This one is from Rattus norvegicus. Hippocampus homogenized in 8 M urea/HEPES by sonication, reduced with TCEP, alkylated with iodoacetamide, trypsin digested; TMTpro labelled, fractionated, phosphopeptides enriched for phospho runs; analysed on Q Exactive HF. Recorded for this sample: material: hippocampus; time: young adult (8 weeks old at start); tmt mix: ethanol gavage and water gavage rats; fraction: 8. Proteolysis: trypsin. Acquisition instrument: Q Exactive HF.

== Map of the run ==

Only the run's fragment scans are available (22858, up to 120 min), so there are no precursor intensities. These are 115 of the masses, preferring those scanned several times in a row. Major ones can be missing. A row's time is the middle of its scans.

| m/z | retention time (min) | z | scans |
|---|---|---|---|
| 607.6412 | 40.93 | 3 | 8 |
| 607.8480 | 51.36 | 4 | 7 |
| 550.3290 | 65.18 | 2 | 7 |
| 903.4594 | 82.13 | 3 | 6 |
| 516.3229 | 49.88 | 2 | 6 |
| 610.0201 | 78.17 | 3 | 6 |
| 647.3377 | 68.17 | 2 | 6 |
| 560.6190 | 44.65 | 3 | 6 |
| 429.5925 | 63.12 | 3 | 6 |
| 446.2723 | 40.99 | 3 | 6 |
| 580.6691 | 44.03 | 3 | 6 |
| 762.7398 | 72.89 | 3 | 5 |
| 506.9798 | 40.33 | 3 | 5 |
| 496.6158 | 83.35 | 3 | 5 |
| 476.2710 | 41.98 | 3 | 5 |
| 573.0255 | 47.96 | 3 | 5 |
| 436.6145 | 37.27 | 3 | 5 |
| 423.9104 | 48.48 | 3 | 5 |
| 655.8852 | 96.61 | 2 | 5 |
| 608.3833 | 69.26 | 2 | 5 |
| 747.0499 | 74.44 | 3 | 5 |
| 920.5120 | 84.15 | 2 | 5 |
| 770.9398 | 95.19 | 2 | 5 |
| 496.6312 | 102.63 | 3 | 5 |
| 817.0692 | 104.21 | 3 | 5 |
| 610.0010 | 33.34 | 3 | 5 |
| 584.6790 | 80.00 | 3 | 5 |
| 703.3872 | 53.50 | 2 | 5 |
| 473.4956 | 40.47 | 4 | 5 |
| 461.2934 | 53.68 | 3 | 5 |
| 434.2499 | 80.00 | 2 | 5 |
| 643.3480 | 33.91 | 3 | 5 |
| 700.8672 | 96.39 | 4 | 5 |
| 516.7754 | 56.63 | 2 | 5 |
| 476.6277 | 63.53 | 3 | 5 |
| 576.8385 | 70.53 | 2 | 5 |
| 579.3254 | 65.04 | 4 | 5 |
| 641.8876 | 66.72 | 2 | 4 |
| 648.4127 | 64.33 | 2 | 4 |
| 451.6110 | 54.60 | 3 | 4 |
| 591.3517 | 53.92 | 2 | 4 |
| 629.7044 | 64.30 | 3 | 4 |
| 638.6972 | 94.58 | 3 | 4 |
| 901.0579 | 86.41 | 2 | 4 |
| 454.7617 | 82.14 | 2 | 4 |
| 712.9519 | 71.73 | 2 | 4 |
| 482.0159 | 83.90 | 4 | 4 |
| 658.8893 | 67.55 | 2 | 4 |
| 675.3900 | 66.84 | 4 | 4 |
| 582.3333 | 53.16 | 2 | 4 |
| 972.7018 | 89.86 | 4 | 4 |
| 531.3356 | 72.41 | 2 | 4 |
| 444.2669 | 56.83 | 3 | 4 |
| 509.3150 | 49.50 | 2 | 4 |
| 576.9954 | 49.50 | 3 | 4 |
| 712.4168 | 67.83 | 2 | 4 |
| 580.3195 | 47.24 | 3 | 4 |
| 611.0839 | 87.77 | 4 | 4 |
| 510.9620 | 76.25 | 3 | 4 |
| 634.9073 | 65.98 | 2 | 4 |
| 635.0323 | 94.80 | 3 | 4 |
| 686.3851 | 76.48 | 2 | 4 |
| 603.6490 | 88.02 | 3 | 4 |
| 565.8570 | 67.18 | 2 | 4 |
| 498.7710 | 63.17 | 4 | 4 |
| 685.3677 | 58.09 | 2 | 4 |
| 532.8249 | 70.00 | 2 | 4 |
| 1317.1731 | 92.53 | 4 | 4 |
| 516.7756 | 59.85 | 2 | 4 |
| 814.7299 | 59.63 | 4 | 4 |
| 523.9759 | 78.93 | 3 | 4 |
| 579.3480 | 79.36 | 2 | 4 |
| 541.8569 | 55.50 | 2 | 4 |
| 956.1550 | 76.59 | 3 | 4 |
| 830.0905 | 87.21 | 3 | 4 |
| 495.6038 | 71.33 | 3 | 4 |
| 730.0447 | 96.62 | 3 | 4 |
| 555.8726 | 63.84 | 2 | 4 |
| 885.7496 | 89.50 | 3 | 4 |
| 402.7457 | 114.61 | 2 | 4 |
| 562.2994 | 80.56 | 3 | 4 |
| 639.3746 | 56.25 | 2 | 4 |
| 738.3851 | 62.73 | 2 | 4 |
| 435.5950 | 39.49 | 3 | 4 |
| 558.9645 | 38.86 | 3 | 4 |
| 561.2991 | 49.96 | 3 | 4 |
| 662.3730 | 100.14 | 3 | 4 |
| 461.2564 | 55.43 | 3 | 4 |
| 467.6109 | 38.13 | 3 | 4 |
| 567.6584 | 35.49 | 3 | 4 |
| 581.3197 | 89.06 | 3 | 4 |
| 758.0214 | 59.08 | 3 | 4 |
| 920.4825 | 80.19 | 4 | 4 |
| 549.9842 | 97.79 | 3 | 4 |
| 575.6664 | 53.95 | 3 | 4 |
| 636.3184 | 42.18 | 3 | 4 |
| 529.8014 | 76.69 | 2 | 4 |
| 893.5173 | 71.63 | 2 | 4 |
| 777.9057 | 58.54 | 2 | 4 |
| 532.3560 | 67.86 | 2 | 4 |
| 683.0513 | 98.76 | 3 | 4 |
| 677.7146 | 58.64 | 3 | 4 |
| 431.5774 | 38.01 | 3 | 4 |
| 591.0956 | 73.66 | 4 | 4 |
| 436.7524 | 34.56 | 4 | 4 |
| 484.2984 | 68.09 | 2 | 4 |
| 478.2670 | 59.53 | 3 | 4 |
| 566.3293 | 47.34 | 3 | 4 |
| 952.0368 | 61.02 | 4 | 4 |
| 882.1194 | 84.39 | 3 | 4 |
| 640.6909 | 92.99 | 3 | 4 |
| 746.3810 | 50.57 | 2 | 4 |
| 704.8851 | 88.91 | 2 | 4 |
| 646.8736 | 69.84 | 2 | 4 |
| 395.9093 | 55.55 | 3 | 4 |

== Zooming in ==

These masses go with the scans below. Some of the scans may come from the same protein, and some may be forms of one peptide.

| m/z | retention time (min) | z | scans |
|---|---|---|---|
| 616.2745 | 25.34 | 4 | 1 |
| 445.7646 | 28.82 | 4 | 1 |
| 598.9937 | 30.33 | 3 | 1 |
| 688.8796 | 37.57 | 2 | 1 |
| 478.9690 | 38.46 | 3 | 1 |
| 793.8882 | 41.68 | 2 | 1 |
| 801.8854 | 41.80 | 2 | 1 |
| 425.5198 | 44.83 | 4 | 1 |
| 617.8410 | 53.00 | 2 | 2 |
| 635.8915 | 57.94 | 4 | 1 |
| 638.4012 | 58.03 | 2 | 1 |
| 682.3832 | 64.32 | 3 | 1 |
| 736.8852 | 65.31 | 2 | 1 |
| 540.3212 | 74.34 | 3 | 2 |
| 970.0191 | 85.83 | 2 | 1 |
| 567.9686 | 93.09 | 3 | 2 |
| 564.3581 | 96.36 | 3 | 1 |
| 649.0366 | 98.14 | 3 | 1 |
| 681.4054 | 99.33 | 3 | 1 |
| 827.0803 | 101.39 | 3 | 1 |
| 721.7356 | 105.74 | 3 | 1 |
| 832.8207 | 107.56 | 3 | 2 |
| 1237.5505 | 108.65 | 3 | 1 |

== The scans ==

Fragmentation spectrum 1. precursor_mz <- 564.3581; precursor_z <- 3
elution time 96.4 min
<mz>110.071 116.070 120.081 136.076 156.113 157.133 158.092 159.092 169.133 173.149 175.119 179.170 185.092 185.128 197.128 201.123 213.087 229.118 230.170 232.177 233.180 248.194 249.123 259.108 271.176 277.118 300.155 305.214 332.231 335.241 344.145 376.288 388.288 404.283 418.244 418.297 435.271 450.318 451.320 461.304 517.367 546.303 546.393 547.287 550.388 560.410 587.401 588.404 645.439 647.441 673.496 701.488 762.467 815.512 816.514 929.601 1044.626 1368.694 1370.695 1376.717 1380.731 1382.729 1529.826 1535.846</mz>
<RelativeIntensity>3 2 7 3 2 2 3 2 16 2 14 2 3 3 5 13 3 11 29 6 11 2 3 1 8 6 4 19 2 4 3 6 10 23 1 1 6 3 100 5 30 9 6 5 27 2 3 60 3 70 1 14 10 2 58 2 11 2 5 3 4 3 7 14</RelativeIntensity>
Likeliest peptide: (+304.21)-VIAIDIDPVK(+304.21)
Confidence in the match: almost certain
Source protein: Trimethylguanosine synthase (Tgs1, P85107)
Fragment annotation: 157.133 int(IA-CO) | 169.133 int(PV-CO) | 185.092 int(DP-CO) | 185.128 int(IA) | 197.128 int(PV) | 201.123 int(ID-CO) | 213.087 int(DP) | 229.118 int(ID) | 300.155 int(AID) | 305.214 tag ion | 344.145 int(DID) | 376.288 a_1 | 404.283 b_1 | 451.320 y_1 | 517.367 b_2 | 550.388 y_2 | 560.410 a_3 | 588.404 b_3 | 647.441 y_3 | 673.496 a_4 | 701.488 b_4 | 762.467 y_4 | 816.514 b_5 | 929.601 b_6 | 1044.626 b_7

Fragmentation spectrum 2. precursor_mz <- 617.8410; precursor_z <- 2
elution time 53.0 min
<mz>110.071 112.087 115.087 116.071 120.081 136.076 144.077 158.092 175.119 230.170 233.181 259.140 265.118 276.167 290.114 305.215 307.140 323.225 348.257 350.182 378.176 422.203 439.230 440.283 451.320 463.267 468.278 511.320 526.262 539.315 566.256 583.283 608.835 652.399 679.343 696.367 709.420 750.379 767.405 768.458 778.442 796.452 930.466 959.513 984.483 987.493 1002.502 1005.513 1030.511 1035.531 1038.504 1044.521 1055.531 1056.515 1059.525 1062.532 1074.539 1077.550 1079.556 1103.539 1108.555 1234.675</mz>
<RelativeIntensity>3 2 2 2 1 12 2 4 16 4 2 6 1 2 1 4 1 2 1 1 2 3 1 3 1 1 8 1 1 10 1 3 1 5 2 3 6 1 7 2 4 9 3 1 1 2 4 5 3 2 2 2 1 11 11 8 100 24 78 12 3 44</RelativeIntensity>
Likeliest peptide: (+304.21)-YAIGSYTR
Confidence in the match: almost certain
Source protein: Acetyl-CoA acetyltransferase, mitochondrial (Acat1, P17764)
Fragment annotation: 112.087 imm(R-NH3) | 136.076 imm(Y) | 158.092 y_1-NH3 | 175.119 y_1 | 259.140 y_2-NH3 | 276.167 y_2 | 305.215 tag ion | 422.203 y_3-NH3 | 439.230 y_3 | 440.283 a_1 | 468.278 b_1 | 511.320 a_2 | 526.262 y_4 | 539.315 b_2 | 566.256 y_5-NH3 | 583.283 y_5 | 608.835 precursor-H2O^2+ | 652.399 b_3 | 679.343 y_6-NH3 | 696.367 y_6 | 709.420 b_4 | 750.379 y_7-NH3 | 767.405 y_7 | 768.458 a_5 | 778.442 b_5-H2O | 796.452 b_5 | 959.513 b_6 | 1234.675 precursor

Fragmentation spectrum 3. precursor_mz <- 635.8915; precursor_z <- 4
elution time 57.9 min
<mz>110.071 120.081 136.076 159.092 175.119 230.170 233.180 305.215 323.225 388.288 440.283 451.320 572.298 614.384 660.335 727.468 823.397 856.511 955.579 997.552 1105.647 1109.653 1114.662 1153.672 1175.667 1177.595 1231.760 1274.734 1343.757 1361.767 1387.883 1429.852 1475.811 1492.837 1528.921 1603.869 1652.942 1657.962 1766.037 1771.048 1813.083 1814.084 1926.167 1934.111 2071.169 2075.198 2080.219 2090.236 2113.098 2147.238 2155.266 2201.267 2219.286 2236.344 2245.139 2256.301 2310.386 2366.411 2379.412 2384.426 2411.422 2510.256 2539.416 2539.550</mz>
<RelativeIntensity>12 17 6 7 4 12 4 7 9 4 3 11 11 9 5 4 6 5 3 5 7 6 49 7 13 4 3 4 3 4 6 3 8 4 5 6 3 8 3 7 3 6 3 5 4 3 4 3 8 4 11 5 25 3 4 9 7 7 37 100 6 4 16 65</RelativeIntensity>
Likeliest peptide: (+304.21)-ATEK(+304.21)DK(+304.21)VEIYK(+304.21)
Confidence in the match: highly likely
Source protein: Exosome complex component CSL4 (Exosc1, A6JH93)
Fragment annotation: 136.076 imm(Y) | 305.215 tag ion | 451.320 y_1 | 614.384 y_2 | 727.468 y_3 | 856.511 y_4 | 955.579 y_5 | 1153.672 b_5 | 1387.883 y_6 | 1814.084 b_8 | 2090.236 b_10

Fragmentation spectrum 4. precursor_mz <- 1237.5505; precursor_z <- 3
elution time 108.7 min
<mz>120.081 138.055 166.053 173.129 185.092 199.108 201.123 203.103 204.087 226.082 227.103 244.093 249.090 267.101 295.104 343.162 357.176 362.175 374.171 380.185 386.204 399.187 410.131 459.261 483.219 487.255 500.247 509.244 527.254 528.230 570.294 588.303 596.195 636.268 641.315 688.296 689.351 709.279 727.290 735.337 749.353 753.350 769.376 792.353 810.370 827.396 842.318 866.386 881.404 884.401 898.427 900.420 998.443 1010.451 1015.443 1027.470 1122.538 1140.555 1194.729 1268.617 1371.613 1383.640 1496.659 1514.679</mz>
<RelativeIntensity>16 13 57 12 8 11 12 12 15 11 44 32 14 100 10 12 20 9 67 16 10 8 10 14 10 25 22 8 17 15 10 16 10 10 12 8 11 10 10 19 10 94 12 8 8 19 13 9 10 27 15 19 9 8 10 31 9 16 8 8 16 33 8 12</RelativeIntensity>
Likeliest peptide: unassigned

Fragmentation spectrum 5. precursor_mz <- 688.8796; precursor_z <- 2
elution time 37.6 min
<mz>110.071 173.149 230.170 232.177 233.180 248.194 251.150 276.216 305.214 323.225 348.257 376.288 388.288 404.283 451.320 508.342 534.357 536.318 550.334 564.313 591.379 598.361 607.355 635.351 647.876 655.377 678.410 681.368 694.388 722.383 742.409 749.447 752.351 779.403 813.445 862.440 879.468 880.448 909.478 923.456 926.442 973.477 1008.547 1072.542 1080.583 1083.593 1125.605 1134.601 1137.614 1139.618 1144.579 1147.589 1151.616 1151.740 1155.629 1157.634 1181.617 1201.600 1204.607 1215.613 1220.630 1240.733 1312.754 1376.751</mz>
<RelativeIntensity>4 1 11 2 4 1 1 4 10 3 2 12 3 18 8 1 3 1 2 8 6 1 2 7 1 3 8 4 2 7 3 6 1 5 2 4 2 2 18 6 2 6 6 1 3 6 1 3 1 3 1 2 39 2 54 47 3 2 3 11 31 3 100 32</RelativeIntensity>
Likeliest peptide: (+304.21)-VC(+57.02)ASGM(+15.99)K(+304.21)
Confidence in the match: almost certain
Source protein: Acetyl-CoA acetyltransferase, mitochondrial (Acat1, P17764)
Fragment annotation: 305.214 tag ion | 376.288 a_1 | 404.283 b_1 | 451.320 y_1 | 534.357 y_2-CH4SO | 536.318 a_2 | 564.313 b_2 | 591.379 y_3-CH4SO | 598.361 y_2 | 607.355 a_3 | 635.351 b_3 | 655.377 y_3 | 678.410 y_4-CH4SO | 694.388 a_4 | 722.383 b_4 | 742.409 y_4 | 749.447 y_5-CH4SO | 779.403 b_5 | 813.445 y_5 | 862.440 b_6-CH4SO | 909.478 y_6-CH4SO | 926.442 b_6 | 973.477 y_6 | 1376.751 precursor

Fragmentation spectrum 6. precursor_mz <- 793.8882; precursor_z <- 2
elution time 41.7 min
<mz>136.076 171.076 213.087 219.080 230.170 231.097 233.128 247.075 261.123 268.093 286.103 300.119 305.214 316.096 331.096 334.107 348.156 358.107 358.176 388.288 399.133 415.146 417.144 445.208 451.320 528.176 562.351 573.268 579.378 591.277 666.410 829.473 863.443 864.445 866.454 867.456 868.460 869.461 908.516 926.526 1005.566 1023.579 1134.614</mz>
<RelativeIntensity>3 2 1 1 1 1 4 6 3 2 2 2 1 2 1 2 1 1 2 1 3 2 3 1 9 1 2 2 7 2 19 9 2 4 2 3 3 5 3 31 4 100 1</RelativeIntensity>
Likeliest peptide: MDSTEPPYSQK(+304.21)
Confidence in the match: almost certain
Source protein: Elongation factor 1-alpha 1 (Eef1a1, P62630)
Fragment annotation: 136.076 imm(Y) | 213.087 int(TE-H2O) | 219.080 a_2 | 231.097 int(TE) | 233.128 int(PY-CO) | 247.075 b_2 | 261.123 int(PY) | 305.214 tag ion | 316.096 b_3-H2O | 334.107 b_3 | 348.156 int(PYS) | 358.176 int(PPY) | 417.144 b_4-H2O | 445.208 int(PPYS) | 451.320 y_1 | 562.351 y_2-NH3 | 573.268 int(PPYSQ) | 579.378 y_2 | 666.410 y_3 | 829.473 y_4 | 908.516 y_5-H2O | 926.526 y_5 | 1005.566 y_6-H2O | 1023.579 y_6 | 1134.614 y_7-H2O

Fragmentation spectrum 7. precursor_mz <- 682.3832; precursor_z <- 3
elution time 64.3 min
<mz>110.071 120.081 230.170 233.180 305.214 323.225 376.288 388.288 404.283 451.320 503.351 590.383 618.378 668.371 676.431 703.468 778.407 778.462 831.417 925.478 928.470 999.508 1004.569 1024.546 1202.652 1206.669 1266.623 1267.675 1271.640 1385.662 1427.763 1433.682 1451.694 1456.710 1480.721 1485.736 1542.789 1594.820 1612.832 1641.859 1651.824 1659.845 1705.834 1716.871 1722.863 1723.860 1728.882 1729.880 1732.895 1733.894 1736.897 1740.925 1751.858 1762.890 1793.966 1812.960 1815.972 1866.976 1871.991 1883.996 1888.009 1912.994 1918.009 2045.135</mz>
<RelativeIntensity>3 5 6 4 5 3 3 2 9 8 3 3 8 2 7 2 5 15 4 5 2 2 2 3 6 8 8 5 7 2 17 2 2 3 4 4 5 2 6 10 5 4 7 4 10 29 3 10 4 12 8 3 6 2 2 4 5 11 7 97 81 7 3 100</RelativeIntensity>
Likeliest peptide: (+304.21)-VVDC(+57.02)FVSRPTEK(+304.21)
Confidence in the match: almost certain
Source protein: Gap junction gamma-2 protein (Gjc2, Q80XF7) (or a close relative)
Fragment annotation: 120.081 imm(F) | 305.214 tag ion | 376.288 a_1 | 404.283 b_1 | 451.320 y_1 | 503.351 b_2 | 590.383 a_3 | 618.378 b_3 | 778.407 b_4 | 778.462 y_4 | 925.478 b_5 | 1004.569 y_6-NH3 | 1024.546 b_6 | 1267.675 b_8 | 1427.763 y_9 | 1542.789 y_10 | 1594.820 b_11 | 1641.859 y_11 | 2045.135 precursor

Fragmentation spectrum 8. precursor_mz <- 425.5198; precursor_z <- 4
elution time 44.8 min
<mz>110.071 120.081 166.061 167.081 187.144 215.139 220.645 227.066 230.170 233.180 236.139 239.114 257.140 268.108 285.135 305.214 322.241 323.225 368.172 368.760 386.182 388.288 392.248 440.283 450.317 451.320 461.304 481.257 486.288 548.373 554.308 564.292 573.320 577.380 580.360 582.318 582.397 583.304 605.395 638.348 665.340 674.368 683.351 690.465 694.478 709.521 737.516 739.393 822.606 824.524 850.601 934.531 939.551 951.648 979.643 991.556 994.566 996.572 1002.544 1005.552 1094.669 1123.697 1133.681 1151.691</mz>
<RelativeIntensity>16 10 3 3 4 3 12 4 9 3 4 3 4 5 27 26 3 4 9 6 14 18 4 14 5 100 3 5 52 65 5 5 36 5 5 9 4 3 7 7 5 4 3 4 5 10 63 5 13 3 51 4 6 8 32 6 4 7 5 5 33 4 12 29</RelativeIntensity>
Likeliest peptide: (+304.21)-K(+304.21)LEDGPK(+304.21)
Confidence in the match: almost certain
Source protein: Elongation factor 1-alpha 1 (Eef1a1, P62630)
Fragment annotation: 305.214 tag ion | 451.320 y_1 | 548.373 y_2 | 605.395 y_3 | 709.521 a_1 | 737.516 b_1 | 822.606 a_2 | 850.601 b_2 | 951.648 a_3 | 979.643 b_3 | 1094.669 b_4 | 1123.697 a_5 | 1133.681 b_5-H2O | 1151.691 b_5

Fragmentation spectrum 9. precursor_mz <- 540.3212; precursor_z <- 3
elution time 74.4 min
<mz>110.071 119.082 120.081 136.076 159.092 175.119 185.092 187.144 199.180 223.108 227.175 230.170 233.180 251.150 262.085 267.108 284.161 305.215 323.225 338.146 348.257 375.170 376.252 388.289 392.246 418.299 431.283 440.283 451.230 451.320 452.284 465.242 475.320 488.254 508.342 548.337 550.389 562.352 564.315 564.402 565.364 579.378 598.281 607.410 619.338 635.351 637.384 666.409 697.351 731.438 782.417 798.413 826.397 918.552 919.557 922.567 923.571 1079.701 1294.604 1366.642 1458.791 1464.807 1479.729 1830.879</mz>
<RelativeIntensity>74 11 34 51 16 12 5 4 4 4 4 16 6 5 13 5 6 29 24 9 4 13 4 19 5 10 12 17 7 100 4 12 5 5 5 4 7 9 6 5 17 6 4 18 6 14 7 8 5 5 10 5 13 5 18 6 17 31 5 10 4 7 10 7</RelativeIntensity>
Likeliest peptide: EHALLAYTLGVK(+304.21)
Confidence in the match: almost certain
Source protein: Elongation factor 1-alpha 1 (Eef1a1, P62630) (or a close relative)
Fragment annotation: 110.071 imm(H) | 136.076 imm(Y) | 267.108 b_2 | 305.215 tag ion | 338.146 b_3 | 451.230 b_4 | 451.320 y_1 | 550.389 y_2 | 564.315 b_5 | 607.410 y_3 | 635.351 b_6 | 798.413 b_7

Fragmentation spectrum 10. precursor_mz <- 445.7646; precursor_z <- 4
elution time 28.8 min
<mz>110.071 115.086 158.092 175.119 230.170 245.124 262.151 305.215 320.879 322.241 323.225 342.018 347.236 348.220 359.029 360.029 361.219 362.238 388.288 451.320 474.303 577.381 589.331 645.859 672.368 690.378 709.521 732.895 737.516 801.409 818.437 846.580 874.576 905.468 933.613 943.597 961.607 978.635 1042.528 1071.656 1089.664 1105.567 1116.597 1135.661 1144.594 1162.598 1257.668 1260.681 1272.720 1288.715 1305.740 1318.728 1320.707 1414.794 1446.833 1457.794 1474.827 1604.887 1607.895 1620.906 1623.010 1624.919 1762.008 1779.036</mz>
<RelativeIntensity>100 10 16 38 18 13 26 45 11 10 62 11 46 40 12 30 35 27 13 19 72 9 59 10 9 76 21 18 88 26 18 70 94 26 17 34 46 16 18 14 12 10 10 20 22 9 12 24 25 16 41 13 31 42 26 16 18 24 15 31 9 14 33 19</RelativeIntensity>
Likeliest peptide: no confident match

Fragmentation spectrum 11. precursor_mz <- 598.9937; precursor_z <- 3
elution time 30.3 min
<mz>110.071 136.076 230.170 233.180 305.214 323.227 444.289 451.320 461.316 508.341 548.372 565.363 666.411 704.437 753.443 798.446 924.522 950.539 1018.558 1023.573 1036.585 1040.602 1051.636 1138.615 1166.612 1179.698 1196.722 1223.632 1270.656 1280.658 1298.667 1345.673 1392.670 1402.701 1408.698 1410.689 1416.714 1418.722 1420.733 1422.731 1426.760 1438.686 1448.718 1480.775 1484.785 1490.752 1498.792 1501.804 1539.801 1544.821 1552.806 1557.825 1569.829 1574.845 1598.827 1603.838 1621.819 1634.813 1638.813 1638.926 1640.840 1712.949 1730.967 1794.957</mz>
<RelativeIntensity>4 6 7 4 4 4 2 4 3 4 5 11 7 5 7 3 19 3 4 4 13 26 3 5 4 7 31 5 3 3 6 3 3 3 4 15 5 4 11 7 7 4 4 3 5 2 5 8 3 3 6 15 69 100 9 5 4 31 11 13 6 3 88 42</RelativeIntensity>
Likeliest peptide: (+304.21)-RPSSM(+15.99)YSTGGK(+304.21)
Confidence in the match: highly likely
Source protein: Tripartite motif-containing protein 3 (Trim3, O70277)
Fragment annotation: 136.076 imm(Y) | 305.214 tag ion | 451.320 y_1 | 461.316 b_1 | 508.341 y_2 | 565.363 y_3 | 666.411 y_4 | 753.443 y_5 | 1166.612 b_8-CH4SO | 1223.632 b_9-CH4SO | 1270.656 y_10-CH4SO | 1280.658 b_10-CH4SO | 1794.957 precursor

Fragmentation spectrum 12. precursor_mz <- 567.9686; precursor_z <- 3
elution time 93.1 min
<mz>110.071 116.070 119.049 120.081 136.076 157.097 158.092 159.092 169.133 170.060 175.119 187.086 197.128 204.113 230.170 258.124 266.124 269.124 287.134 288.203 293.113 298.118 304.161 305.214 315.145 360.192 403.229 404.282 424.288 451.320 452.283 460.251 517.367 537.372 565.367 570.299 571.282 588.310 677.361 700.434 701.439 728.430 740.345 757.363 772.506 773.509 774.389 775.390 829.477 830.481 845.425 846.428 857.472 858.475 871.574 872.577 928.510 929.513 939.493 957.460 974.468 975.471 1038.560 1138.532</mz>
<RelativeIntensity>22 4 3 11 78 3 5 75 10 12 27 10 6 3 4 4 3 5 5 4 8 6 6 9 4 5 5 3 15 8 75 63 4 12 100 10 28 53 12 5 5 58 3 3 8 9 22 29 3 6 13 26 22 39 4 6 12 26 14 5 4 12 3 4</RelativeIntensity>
Likeliest peptide: (+304.21)-FIYEAWQGVER
Confidence in the match: almost certain
Source protein: Mapk-regulated corepressor-interacting protein 1 (Mcrip1, B0BN72)
Fragment annotation: 120.081 imm(F) | 136.076 imm(Y) | 157.097 int(GV) | 158.092 y_1-NH3 | 159.092 imm(W) | 175.119 y_1 | 258.124 int(AW) | 287.134 y_2-NH3 | 293.113 int(YE) | 304.161 y_2 | 305.214 tag ion | 315.145 int(WQ) | 403.229 y_3 | 424.288 a_1 | 452.283 b_1 | 460.251 y_4 | 537.372 a_2 | 565.367 b_2 | 570.299 y_5-H2O | 571.282 y_5-NH3 | 588.310 y_5 | 700.434 a_3 | 728.430 b_3 | 757.363 y_6-NH3 | 774.389 y_6 | 829.477 a_4 | 845.425 y_7 | 857.472 b_4 | 928.510 b_5 | 974.468 y_8

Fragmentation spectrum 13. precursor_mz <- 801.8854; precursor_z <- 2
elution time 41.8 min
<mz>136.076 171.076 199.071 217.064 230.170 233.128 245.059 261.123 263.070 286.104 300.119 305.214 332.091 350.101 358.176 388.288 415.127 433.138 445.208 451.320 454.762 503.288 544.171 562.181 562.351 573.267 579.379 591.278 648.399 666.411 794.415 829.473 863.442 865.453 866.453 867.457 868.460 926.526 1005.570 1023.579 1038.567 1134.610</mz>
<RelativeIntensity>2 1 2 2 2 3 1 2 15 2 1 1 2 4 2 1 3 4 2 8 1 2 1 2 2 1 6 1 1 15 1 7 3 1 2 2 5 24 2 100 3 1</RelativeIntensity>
Against scan 6, this peptide measures about 15.99 Da heavier. Shared peaks include that scan's y_1, y_2, y_3, y_4, y_5 and y_6. Moved by the same mass: that scan's b_2 to 263.070, b_3 to 350.101.
Likeliest peptide: M(+15.99)DSTEPPYSQK(+304.21)
Confidence in the match: almost certain
Source protein: Elongation factor 1-alpha 1 (Eef1a1, P62630)
Fragment annotation: 136.076 imm(Y) | 199.071 b_2-CH4SO | 233.128 int(PY-CO) | 245.059 b_2-H2O | 261.123 int(PY) | 263.070 b_2 | 286.104 b_3-CH4SO | 305.214 tag ion | 332.091 b_3-H2O | 350.101 b_3 | 358.176 int(PPY) | 433.138 b_4-H2O | 445.208 int(PPYS) | 451.320 y_1 | 454.762 y_5-H2O^2+ | 503.288 y_6-H2O^2+ | 562.181 b_5-H2O | 562.351 y_2-NH3 | 573.267 int(PPYSQ) | 579.379 y_2 | 648.399 y_3-H2O | 666.411 y_3 | 829.473 y_4 | 926.526 y_5 | 1005.570 y_6-H2O | 1023.579 y_6 | 1134.610 y_7-H2O

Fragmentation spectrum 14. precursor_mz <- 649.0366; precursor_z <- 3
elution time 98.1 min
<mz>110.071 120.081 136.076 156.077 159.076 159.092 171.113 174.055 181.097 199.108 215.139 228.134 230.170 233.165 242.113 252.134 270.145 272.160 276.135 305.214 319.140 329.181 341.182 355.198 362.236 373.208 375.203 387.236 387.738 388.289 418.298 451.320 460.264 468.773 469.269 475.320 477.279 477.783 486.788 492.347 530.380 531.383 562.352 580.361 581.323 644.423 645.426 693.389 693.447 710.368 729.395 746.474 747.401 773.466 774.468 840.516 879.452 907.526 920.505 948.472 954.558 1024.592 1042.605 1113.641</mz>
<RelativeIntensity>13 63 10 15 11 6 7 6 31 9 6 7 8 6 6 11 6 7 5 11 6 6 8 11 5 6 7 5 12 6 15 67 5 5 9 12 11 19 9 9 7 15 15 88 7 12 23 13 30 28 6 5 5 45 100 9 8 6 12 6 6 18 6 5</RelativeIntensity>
Likeliest peptide: SALTVQFVTGTFIEK(+304.21)
Confidence in the match: almost certain
Source protein: Ras-related protein Rap-2 (Rap2a, A0ABK0M907)
Fragment annotation: 120.081 imm(F) | 159.076 b_2 | 272.160 b_3 | 305.214 tag ion | 329.181 int(TVQ) | 355.198 b_4-H2O | 373.208 b_4 | 375.203 int(VQF) | 451.320 y_1 | 562.352 y_2-H2O | 580.361 y_2 | 693.447 y_3 | 729.395 b_7-H2O | 747.401 b_7 | 840.516 y_4

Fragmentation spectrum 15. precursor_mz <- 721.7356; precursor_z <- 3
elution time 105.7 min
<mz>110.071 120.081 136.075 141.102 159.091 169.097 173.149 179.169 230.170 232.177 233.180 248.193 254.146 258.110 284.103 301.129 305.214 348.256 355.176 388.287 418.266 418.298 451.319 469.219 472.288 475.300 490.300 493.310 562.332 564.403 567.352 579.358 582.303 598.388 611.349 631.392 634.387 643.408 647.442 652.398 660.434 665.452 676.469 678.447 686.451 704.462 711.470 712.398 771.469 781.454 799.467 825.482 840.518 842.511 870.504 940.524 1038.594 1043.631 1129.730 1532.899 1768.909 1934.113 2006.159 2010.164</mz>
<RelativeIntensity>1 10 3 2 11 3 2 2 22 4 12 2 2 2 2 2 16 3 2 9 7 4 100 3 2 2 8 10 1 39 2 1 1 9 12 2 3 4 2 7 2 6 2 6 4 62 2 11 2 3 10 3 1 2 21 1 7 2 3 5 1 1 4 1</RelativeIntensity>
Likeliest peptide: (+304.21)-LFSFAPAWNLTC(+57.02)K(+304.21)
Confidence in the match: almost certain
Source protein: Apoptosis-associated speck-like protein containing a CARD (Pycard, Q8CHK8)
Fragment annotation: 120.081 imm(F) | 141.102 int(AP-CO) | 159.091 imm(W) | 169.097 int(AP) | 301.129 int(WN) | 305.214 tag ion | 355.176 int(PAW) | 418.298 b_1 | 451.319 y_1 | 469.219 int(PAWN) | 582.303 int(PAWNL) | 611.349 y_2 | 634.387 b_3-H2O | 652.398 b_3 | 712.398 y_3 | 771.469 a_4 | 781.454 b_4-H2O | 799.467 b_4 | 825.482 y_4 | 842.511 a_5 | 870.504 b_5 | 1038.594 b_7

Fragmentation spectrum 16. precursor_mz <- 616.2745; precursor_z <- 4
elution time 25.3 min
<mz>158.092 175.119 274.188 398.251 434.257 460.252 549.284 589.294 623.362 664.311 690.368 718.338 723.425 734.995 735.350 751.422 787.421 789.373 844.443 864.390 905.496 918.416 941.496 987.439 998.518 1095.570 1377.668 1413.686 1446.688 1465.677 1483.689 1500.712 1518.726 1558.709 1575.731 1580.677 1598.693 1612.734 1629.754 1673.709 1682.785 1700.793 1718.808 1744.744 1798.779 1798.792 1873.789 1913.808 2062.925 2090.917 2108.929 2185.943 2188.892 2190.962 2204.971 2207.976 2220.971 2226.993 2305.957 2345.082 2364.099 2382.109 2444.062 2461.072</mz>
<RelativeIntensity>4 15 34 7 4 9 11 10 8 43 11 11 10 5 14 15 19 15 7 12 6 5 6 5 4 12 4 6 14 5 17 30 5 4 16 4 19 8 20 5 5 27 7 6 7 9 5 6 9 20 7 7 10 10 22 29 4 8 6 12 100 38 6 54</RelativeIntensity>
Likeliest peptide: no reliable match

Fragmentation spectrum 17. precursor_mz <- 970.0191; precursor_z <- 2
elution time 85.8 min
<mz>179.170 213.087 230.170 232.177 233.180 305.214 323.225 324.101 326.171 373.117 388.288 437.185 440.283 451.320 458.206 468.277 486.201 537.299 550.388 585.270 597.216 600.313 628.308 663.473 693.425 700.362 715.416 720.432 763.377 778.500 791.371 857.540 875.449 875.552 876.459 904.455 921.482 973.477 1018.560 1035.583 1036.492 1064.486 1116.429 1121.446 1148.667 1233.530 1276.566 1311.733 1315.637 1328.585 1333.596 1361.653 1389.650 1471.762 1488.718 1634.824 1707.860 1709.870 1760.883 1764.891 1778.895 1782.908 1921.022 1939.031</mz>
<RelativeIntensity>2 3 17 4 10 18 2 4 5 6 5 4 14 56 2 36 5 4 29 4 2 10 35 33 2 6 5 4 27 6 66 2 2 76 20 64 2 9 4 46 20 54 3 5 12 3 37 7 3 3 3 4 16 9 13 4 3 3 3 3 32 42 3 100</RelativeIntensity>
Likeliest peptide: (+304.21)-YC(+57.02)YIC(+57.02)PDIVK(+304.21)
Confidence in the match: almost certain
Source protein: Actin related protein 3B (Actr3b, A0ABK0LJX9)
Fragment annotation: 213.087 int(PD) | 305.214 tag ion | 324.101 int(C(+57.02)Y) | 326.171 int(PDI) | 373.117 int(C(+57.02)PD) | 437.185 int(C(+57.02)YI) | 440.283 a_1 | 451.320 y_1 | 468.277 b_1 | 486.201 int(IC(+57.02)PD) | 550.388 y_2 | 597.216 int(C(+57.02)YIC(+57.02)) | 600.313 a_2 | 628.308 b_2 | 663.473 y_3 | 763.377 a_3 | 778.500 y_4 | 791.371 b_3 | 857.540 y_5-H2O | 875.552 y_5 | 876.459 a_4 | 904.455 b_4 | 1018.560 y_6-NH3 | 1035.583 y_6 | 1036.492 a_5 | 1064.486 b_5 | 1148.667 y_7 | 1276.566 b_7 | 1311.733 y_8 | 1361.653 a_8 | 1389.650 b_8 | 1471.762 y_9 | 1488.718 b_9 | 1939.031 precursor

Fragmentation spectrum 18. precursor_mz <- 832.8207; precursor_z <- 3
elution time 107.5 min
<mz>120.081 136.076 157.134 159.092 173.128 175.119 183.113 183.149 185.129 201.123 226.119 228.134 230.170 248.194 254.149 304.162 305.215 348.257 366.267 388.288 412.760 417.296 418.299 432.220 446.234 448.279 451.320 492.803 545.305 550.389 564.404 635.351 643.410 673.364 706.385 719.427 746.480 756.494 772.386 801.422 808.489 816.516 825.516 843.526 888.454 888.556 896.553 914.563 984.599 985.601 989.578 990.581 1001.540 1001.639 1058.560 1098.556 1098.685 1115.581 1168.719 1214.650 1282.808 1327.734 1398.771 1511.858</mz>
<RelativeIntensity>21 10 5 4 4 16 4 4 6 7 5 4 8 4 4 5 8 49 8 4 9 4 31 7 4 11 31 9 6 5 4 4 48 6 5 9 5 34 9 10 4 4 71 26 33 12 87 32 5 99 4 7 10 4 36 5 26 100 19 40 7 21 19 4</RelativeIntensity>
Likeliest peptide: (+304.21)-LPQLSAAIALVGGISQQLQER
Confidence in the match: almost certain
Source protein: Tripartite motif-containing protein 3 (Trim3, O70277)
Fragment annotation: 157.134 int(AI-CO) | 173.128 int(LS-CO) | 175.119 y_1 | 183.113 int(LS-H2O) | 185.129 int(AI) | 201.123 int(LS) | 226.119 int(PQ) | 228.134 int(GGI) | 304.162 y_2 | 305.215 tag ion | 418.299 b_1 | 432.220 y_3 | 545.305 y_4 | 643.410 b_3 | 673.364 y_5 | 756.494 b_4 | 801.422 y_6 | 825.516 b_5-H2O | 843.526 b_5 | 888.454 y_7 | 896.553 b_6-H2O | 914.563 b_6 | 985.601 b_7 | 1001.540 y_8 | 1058.560 y_9 | 1098.556 y_10-NH3 | 1098.685 b_8 | 1115.581 y_10 | 1214.650 y_11 | 1282.808 b_10 | 1327.734 y_12 | 1398.771 y_13 | 1511.858 y_14

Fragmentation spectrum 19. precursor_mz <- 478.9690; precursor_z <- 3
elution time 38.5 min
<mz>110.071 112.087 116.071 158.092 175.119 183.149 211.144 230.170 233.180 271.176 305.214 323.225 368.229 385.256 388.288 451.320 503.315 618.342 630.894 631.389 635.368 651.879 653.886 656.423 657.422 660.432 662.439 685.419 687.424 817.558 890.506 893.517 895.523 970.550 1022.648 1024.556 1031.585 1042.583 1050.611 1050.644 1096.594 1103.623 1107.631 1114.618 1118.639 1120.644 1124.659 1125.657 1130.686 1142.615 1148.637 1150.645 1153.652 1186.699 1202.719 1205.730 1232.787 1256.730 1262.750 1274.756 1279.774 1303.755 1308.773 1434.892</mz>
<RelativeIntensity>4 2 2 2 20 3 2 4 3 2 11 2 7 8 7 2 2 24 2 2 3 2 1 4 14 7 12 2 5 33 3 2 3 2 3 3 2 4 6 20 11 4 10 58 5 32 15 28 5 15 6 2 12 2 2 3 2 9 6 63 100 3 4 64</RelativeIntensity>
Likeliest peptide: (+304.21)-PTDK(+304.21)PLR
Confidence in the match: highly likely
Source protein: Elongation factor 1-alpha 1 (Eef1a1, P62630) (or a close relative)
Fragment annotation: 112.087 imm(R-NH3) | 158.092 y_1-NH3 | 175.119 y_1 | 271.176 y_2-NH3 | 305.214 tag ion | 368.229 y_3-NH3 | 385.256 y_3 | 503.315 b_2 | 618.342 b_3 | 630.894 b_6^2+ | 817.558 y_4 | 1022.648 a_4 | 1050.644 b_4 | 1434.892 precursor

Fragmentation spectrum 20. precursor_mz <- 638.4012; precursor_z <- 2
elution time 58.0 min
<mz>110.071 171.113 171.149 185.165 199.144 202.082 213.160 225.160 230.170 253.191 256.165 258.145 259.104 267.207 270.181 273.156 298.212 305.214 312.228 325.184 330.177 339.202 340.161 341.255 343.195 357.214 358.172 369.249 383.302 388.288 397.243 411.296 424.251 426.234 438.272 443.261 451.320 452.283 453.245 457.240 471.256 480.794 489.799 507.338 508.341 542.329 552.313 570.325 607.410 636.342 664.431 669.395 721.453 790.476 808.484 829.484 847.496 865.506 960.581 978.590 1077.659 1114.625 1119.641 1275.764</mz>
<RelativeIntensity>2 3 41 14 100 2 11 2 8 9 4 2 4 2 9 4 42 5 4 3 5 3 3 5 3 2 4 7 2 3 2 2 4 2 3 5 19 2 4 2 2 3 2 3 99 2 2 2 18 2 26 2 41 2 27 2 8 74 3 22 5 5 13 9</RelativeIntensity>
Likeliest peptide: VVVLGSGGVGK(+304.21)
Confidence in the match: almost certain
Source protein: Ras-related protein Rap-2 (Rap2a, A0ABK0M907)
Fragment annotation: 171.113 int(LG) | 171.149 a_2 | 185.165 int(VL-CO) | 199.144 b_2 | 202.082 int(GSG) | 213.160 int(VL) | 258.145 int(LGS) | 259.104 int(GSGG) | 270.181 int(VLG) | 298.212 b_3 | 305.214 tag ion | 312.228 int(VVL) | 357.214 int(VLGS) | 369.249 int(VVLG) | 383.302 a_4 | 411.296 b_4 | 424.251 y_7-H2O^2+ | 451.320 y_1 | 480.794 y_8-H2O^2+ | 489.799 y_8^2+ | 508.341 y_2 | 607.410 y_3 | 664.431 y_4 | 669.395 b_8 | 721.453 y_5 | 790.476 y_6-H2O | 808.484 y_6 | 847.496 y_7-H2O | 865.506 y_7 | 960.581 y_8-H2O | 978.590 y_8 | 1077.659 y_9

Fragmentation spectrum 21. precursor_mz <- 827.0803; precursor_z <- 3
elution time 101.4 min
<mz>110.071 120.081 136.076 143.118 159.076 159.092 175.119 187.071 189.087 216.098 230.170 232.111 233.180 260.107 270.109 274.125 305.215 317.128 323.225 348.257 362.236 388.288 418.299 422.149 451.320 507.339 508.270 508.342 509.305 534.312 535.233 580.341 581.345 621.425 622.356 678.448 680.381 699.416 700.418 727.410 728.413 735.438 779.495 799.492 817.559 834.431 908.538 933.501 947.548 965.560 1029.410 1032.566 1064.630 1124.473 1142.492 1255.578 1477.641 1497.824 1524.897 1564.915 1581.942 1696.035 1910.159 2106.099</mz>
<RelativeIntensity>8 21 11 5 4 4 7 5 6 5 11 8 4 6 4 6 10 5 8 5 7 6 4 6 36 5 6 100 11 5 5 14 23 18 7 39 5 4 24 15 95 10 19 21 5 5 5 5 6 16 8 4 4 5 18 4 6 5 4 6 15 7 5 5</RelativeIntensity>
Likeliest peptide: STSQGFC(+57.02)FNILC(+57.02)VGETGIGK(+304.21)
Confidence in the match: almost certain
Source protein: Septin-11 (Septin11, B3GNI6)
Fragment annotation: 120.081 imm(F) | 189.087 b_2 | 305.215 tag ion | 317.128 int(C(+57.02)VG) | 422.149 int(C(+57.02)FN) | 451.320 y_1 | 508.342 y_2 | 535.233 int(C(+57.02)FNI) | 621.425 y_3 | 678.448 y_4 | 779.495 y_5 | 908.538 y_6 | 947.548 y_7-H2O | 965.560 y_7 | 1029.410 b_9 | 1064.630 y_8 | 1142.492 b_10 | 1255.578 b_11

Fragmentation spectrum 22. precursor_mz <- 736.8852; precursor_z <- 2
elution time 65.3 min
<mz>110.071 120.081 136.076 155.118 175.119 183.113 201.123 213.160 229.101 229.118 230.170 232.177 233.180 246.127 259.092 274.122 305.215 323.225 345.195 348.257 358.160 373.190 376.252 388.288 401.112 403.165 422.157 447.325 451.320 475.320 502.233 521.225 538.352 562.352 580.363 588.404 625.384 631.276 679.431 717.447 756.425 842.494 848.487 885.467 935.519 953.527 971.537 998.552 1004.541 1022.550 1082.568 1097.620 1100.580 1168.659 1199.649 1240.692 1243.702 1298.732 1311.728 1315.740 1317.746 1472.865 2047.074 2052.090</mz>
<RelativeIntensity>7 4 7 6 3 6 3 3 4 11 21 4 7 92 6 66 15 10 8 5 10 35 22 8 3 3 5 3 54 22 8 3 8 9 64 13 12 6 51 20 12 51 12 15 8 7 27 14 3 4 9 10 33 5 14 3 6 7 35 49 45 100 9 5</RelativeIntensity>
Likeliest peptide: C(+57.02)LVEEYVEK(+304.21)
Confidence in the match: almost certain
Source protein: Mapk-regulated corepressor-interacting protein 1 (Mcrip1, B0BN72)
Fragment annotation: 136.076 imm(Y) | 201.123 int(VE-CO) | 213.160 int(LV) | 229.118 int(VE) | 246.127 a_2 | 259.092 int(EE) | 274.122 b_2 | 305.215 tag ion | 345.195 a_3 | 358.160 int(VEE) | 373.190 b_3 | 422.157 int(EEY) | 451.320 y_1 | 502.233 b_4 | 521.225 int(VEEY) | 562.352 y_2-H2O | 580.363 y_2 | 631.276 b_5 | 679.431 y_3 | 842.494 y_4 | 953.527 y_5-H2O | 971.537 y_5 | 1082.568 y_6-H2O | 1100.580 y_6 | 1199.649 y_7

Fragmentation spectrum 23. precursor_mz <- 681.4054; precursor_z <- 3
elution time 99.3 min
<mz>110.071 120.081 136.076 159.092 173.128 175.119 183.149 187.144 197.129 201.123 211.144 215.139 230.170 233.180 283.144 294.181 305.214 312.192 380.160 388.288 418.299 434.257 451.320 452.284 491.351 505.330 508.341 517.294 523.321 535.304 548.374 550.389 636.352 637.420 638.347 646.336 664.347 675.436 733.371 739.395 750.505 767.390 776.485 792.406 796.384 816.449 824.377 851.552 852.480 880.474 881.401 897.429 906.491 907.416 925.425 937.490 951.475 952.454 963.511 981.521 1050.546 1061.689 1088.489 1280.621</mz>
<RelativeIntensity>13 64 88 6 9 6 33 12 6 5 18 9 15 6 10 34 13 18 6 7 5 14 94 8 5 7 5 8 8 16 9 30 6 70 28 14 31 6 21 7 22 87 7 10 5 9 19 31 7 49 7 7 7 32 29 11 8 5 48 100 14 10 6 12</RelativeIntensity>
Likeliest peptide: (+304.21)-FAN(+0.98)EITPITISVK(+304.21)
Confidence in the match: almost certain
Source protein: Acetyl-CoA acetyltransferase, mitochondrial (Acat1, P17764)
Fragment annotation: 120.081 imm(F) | 173.128 int(IS-CO) | 183.149 int(PI-CO) | 187.144 int(IT-CO) | 197.129 int(IT-H2O) | 201.123 int(IS) | 211.144 int(PI) | 215.139 int(IT) | 294.181 int(ITP-H2O) | 305.214 tag ion | 312.192 int(ITP) | 451.320 y_1 | 452.284 b_1 | 523.321 b_2 | 550.389 y_2 | 637.420 y_3 | 638.347 b_3 | 739.395 a_4 | 750.505 y_4 | 767.390 b_4 | 851.552 y_5 | 852.480 a_5 | 880.474 b_5 | 963.511 b_6-H2O | 981.521 b_6 | 1061.689 y_7

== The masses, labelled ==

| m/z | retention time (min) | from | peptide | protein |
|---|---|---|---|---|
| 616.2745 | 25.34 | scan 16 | unknown | - |
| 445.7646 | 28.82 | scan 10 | unknown | - |
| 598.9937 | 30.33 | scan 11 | (+304.21)-RPSSM(+15.99)YSTGGK(+304.21) | Trim3 |
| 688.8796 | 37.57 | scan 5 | (+304.21)-VC(+57.02)ASGM(+15.99)K(+304.21) | Acat1 |
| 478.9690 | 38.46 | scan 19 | (+304.21)-PTDK(+304.21)PLR | Eef1a1 (or a close relative) |
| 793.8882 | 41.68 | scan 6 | MDSTEPPYSQK(+304.21) | Eef1a1 |
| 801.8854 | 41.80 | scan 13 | M(+15.99)DSTEPPYSQK(+304.21) | Eef1a1 |
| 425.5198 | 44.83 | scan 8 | (+304.21)-K(+304.21)LEDGPK(+304.21) | Eef1a1 |
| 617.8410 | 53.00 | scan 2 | (+304.21)-YAIGSYTR | Acat1 |
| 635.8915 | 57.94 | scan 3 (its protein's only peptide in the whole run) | (+304.21)-ATEK(+304.21)DK(+304.21)VEIYK(+304.21) | Exosc1 (rests on one peptide) |
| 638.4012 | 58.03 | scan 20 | VVVLGSGGVGK(+304.21) | Rap2a |
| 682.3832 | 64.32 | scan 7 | (+304.21)-VVDC(+57.02)FVSRPTEK(+304.21) | Gjc2 (or a close relative) |
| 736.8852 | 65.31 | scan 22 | C(+57.02)LVEEYVEK(+304.21) | Mcrip1 |
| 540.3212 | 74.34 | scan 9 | EHALLAYTLGVK(+304.21) | Eef1a1 (or a close relative) |
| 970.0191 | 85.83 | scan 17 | (+304.21)-YC(+57.02)YIC(+57.02)PDIVK(+304.21) | Actr3b |
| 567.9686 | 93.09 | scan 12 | (+304.21)-FIYEAWQGVER | Mcrip1 |
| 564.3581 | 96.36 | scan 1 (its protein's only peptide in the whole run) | (+304.21)-VIAIDIDPVK(+304.21) | Tgs1 (rests on one peptide) |
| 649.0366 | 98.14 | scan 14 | SALTVQFVTGTFIEK(+304.21) | Rap2a |
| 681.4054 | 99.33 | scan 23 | (+304.21)-FAN(+0.98)EITPITISVK(+304.21) | Acat1 |
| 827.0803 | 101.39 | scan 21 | STSQGFC(+57.02)FNILC(+57.02)VGETGIGK(+304.21) | Septin11 |
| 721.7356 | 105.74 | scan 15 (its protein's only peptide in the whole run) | (+304.21)-LFSFAPAWNLTC(+57.02)K(+304.21) | Pycard (rests on one peptide) |
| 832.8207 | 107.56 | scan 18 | (+304.21)-LPQLSAAIALVGGISQQLQER | Trim3 |
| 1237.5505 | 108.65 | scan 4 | unknown | - |

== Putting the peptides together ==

- Scans 2, 5 and 23: 3 peptides of Acetyl-CoA acetyltransferase, mitochondrial (Acat1, P17764). These scans cover residues 122-128, 211-218 and 228-240 of its 424 residues.
- Scans 6, 8, 9, 13 and 19: 4 peptides of Elongation factor 1-alpha 1 (Eef1a1, P62630). These scans cover residues 135-146, 155-165, 241-247 and 386-392 of its 462 residues. 2 of the peptides could also come from a close relative.
- Scans 11 and 18: 2 peptides of Tripartite motif-containing protein 3 (Trim3, O70277). These scans cover residues 173-193 and 452-462 of its 744 residues.
- Scans 12 and 22: 2 peptides of Mapk-regulated corepressor-interacting protein 1 (Mcrip1, B0BN72). These scans cover residues 39-49 and 61-69 of its 97 residues.
- Scans 14 and 20: 2 peptides of Ras-related protein Rap-2 (Rap2a, A0ABK0M907). These scans cover residues 6-31 of its 183 residues.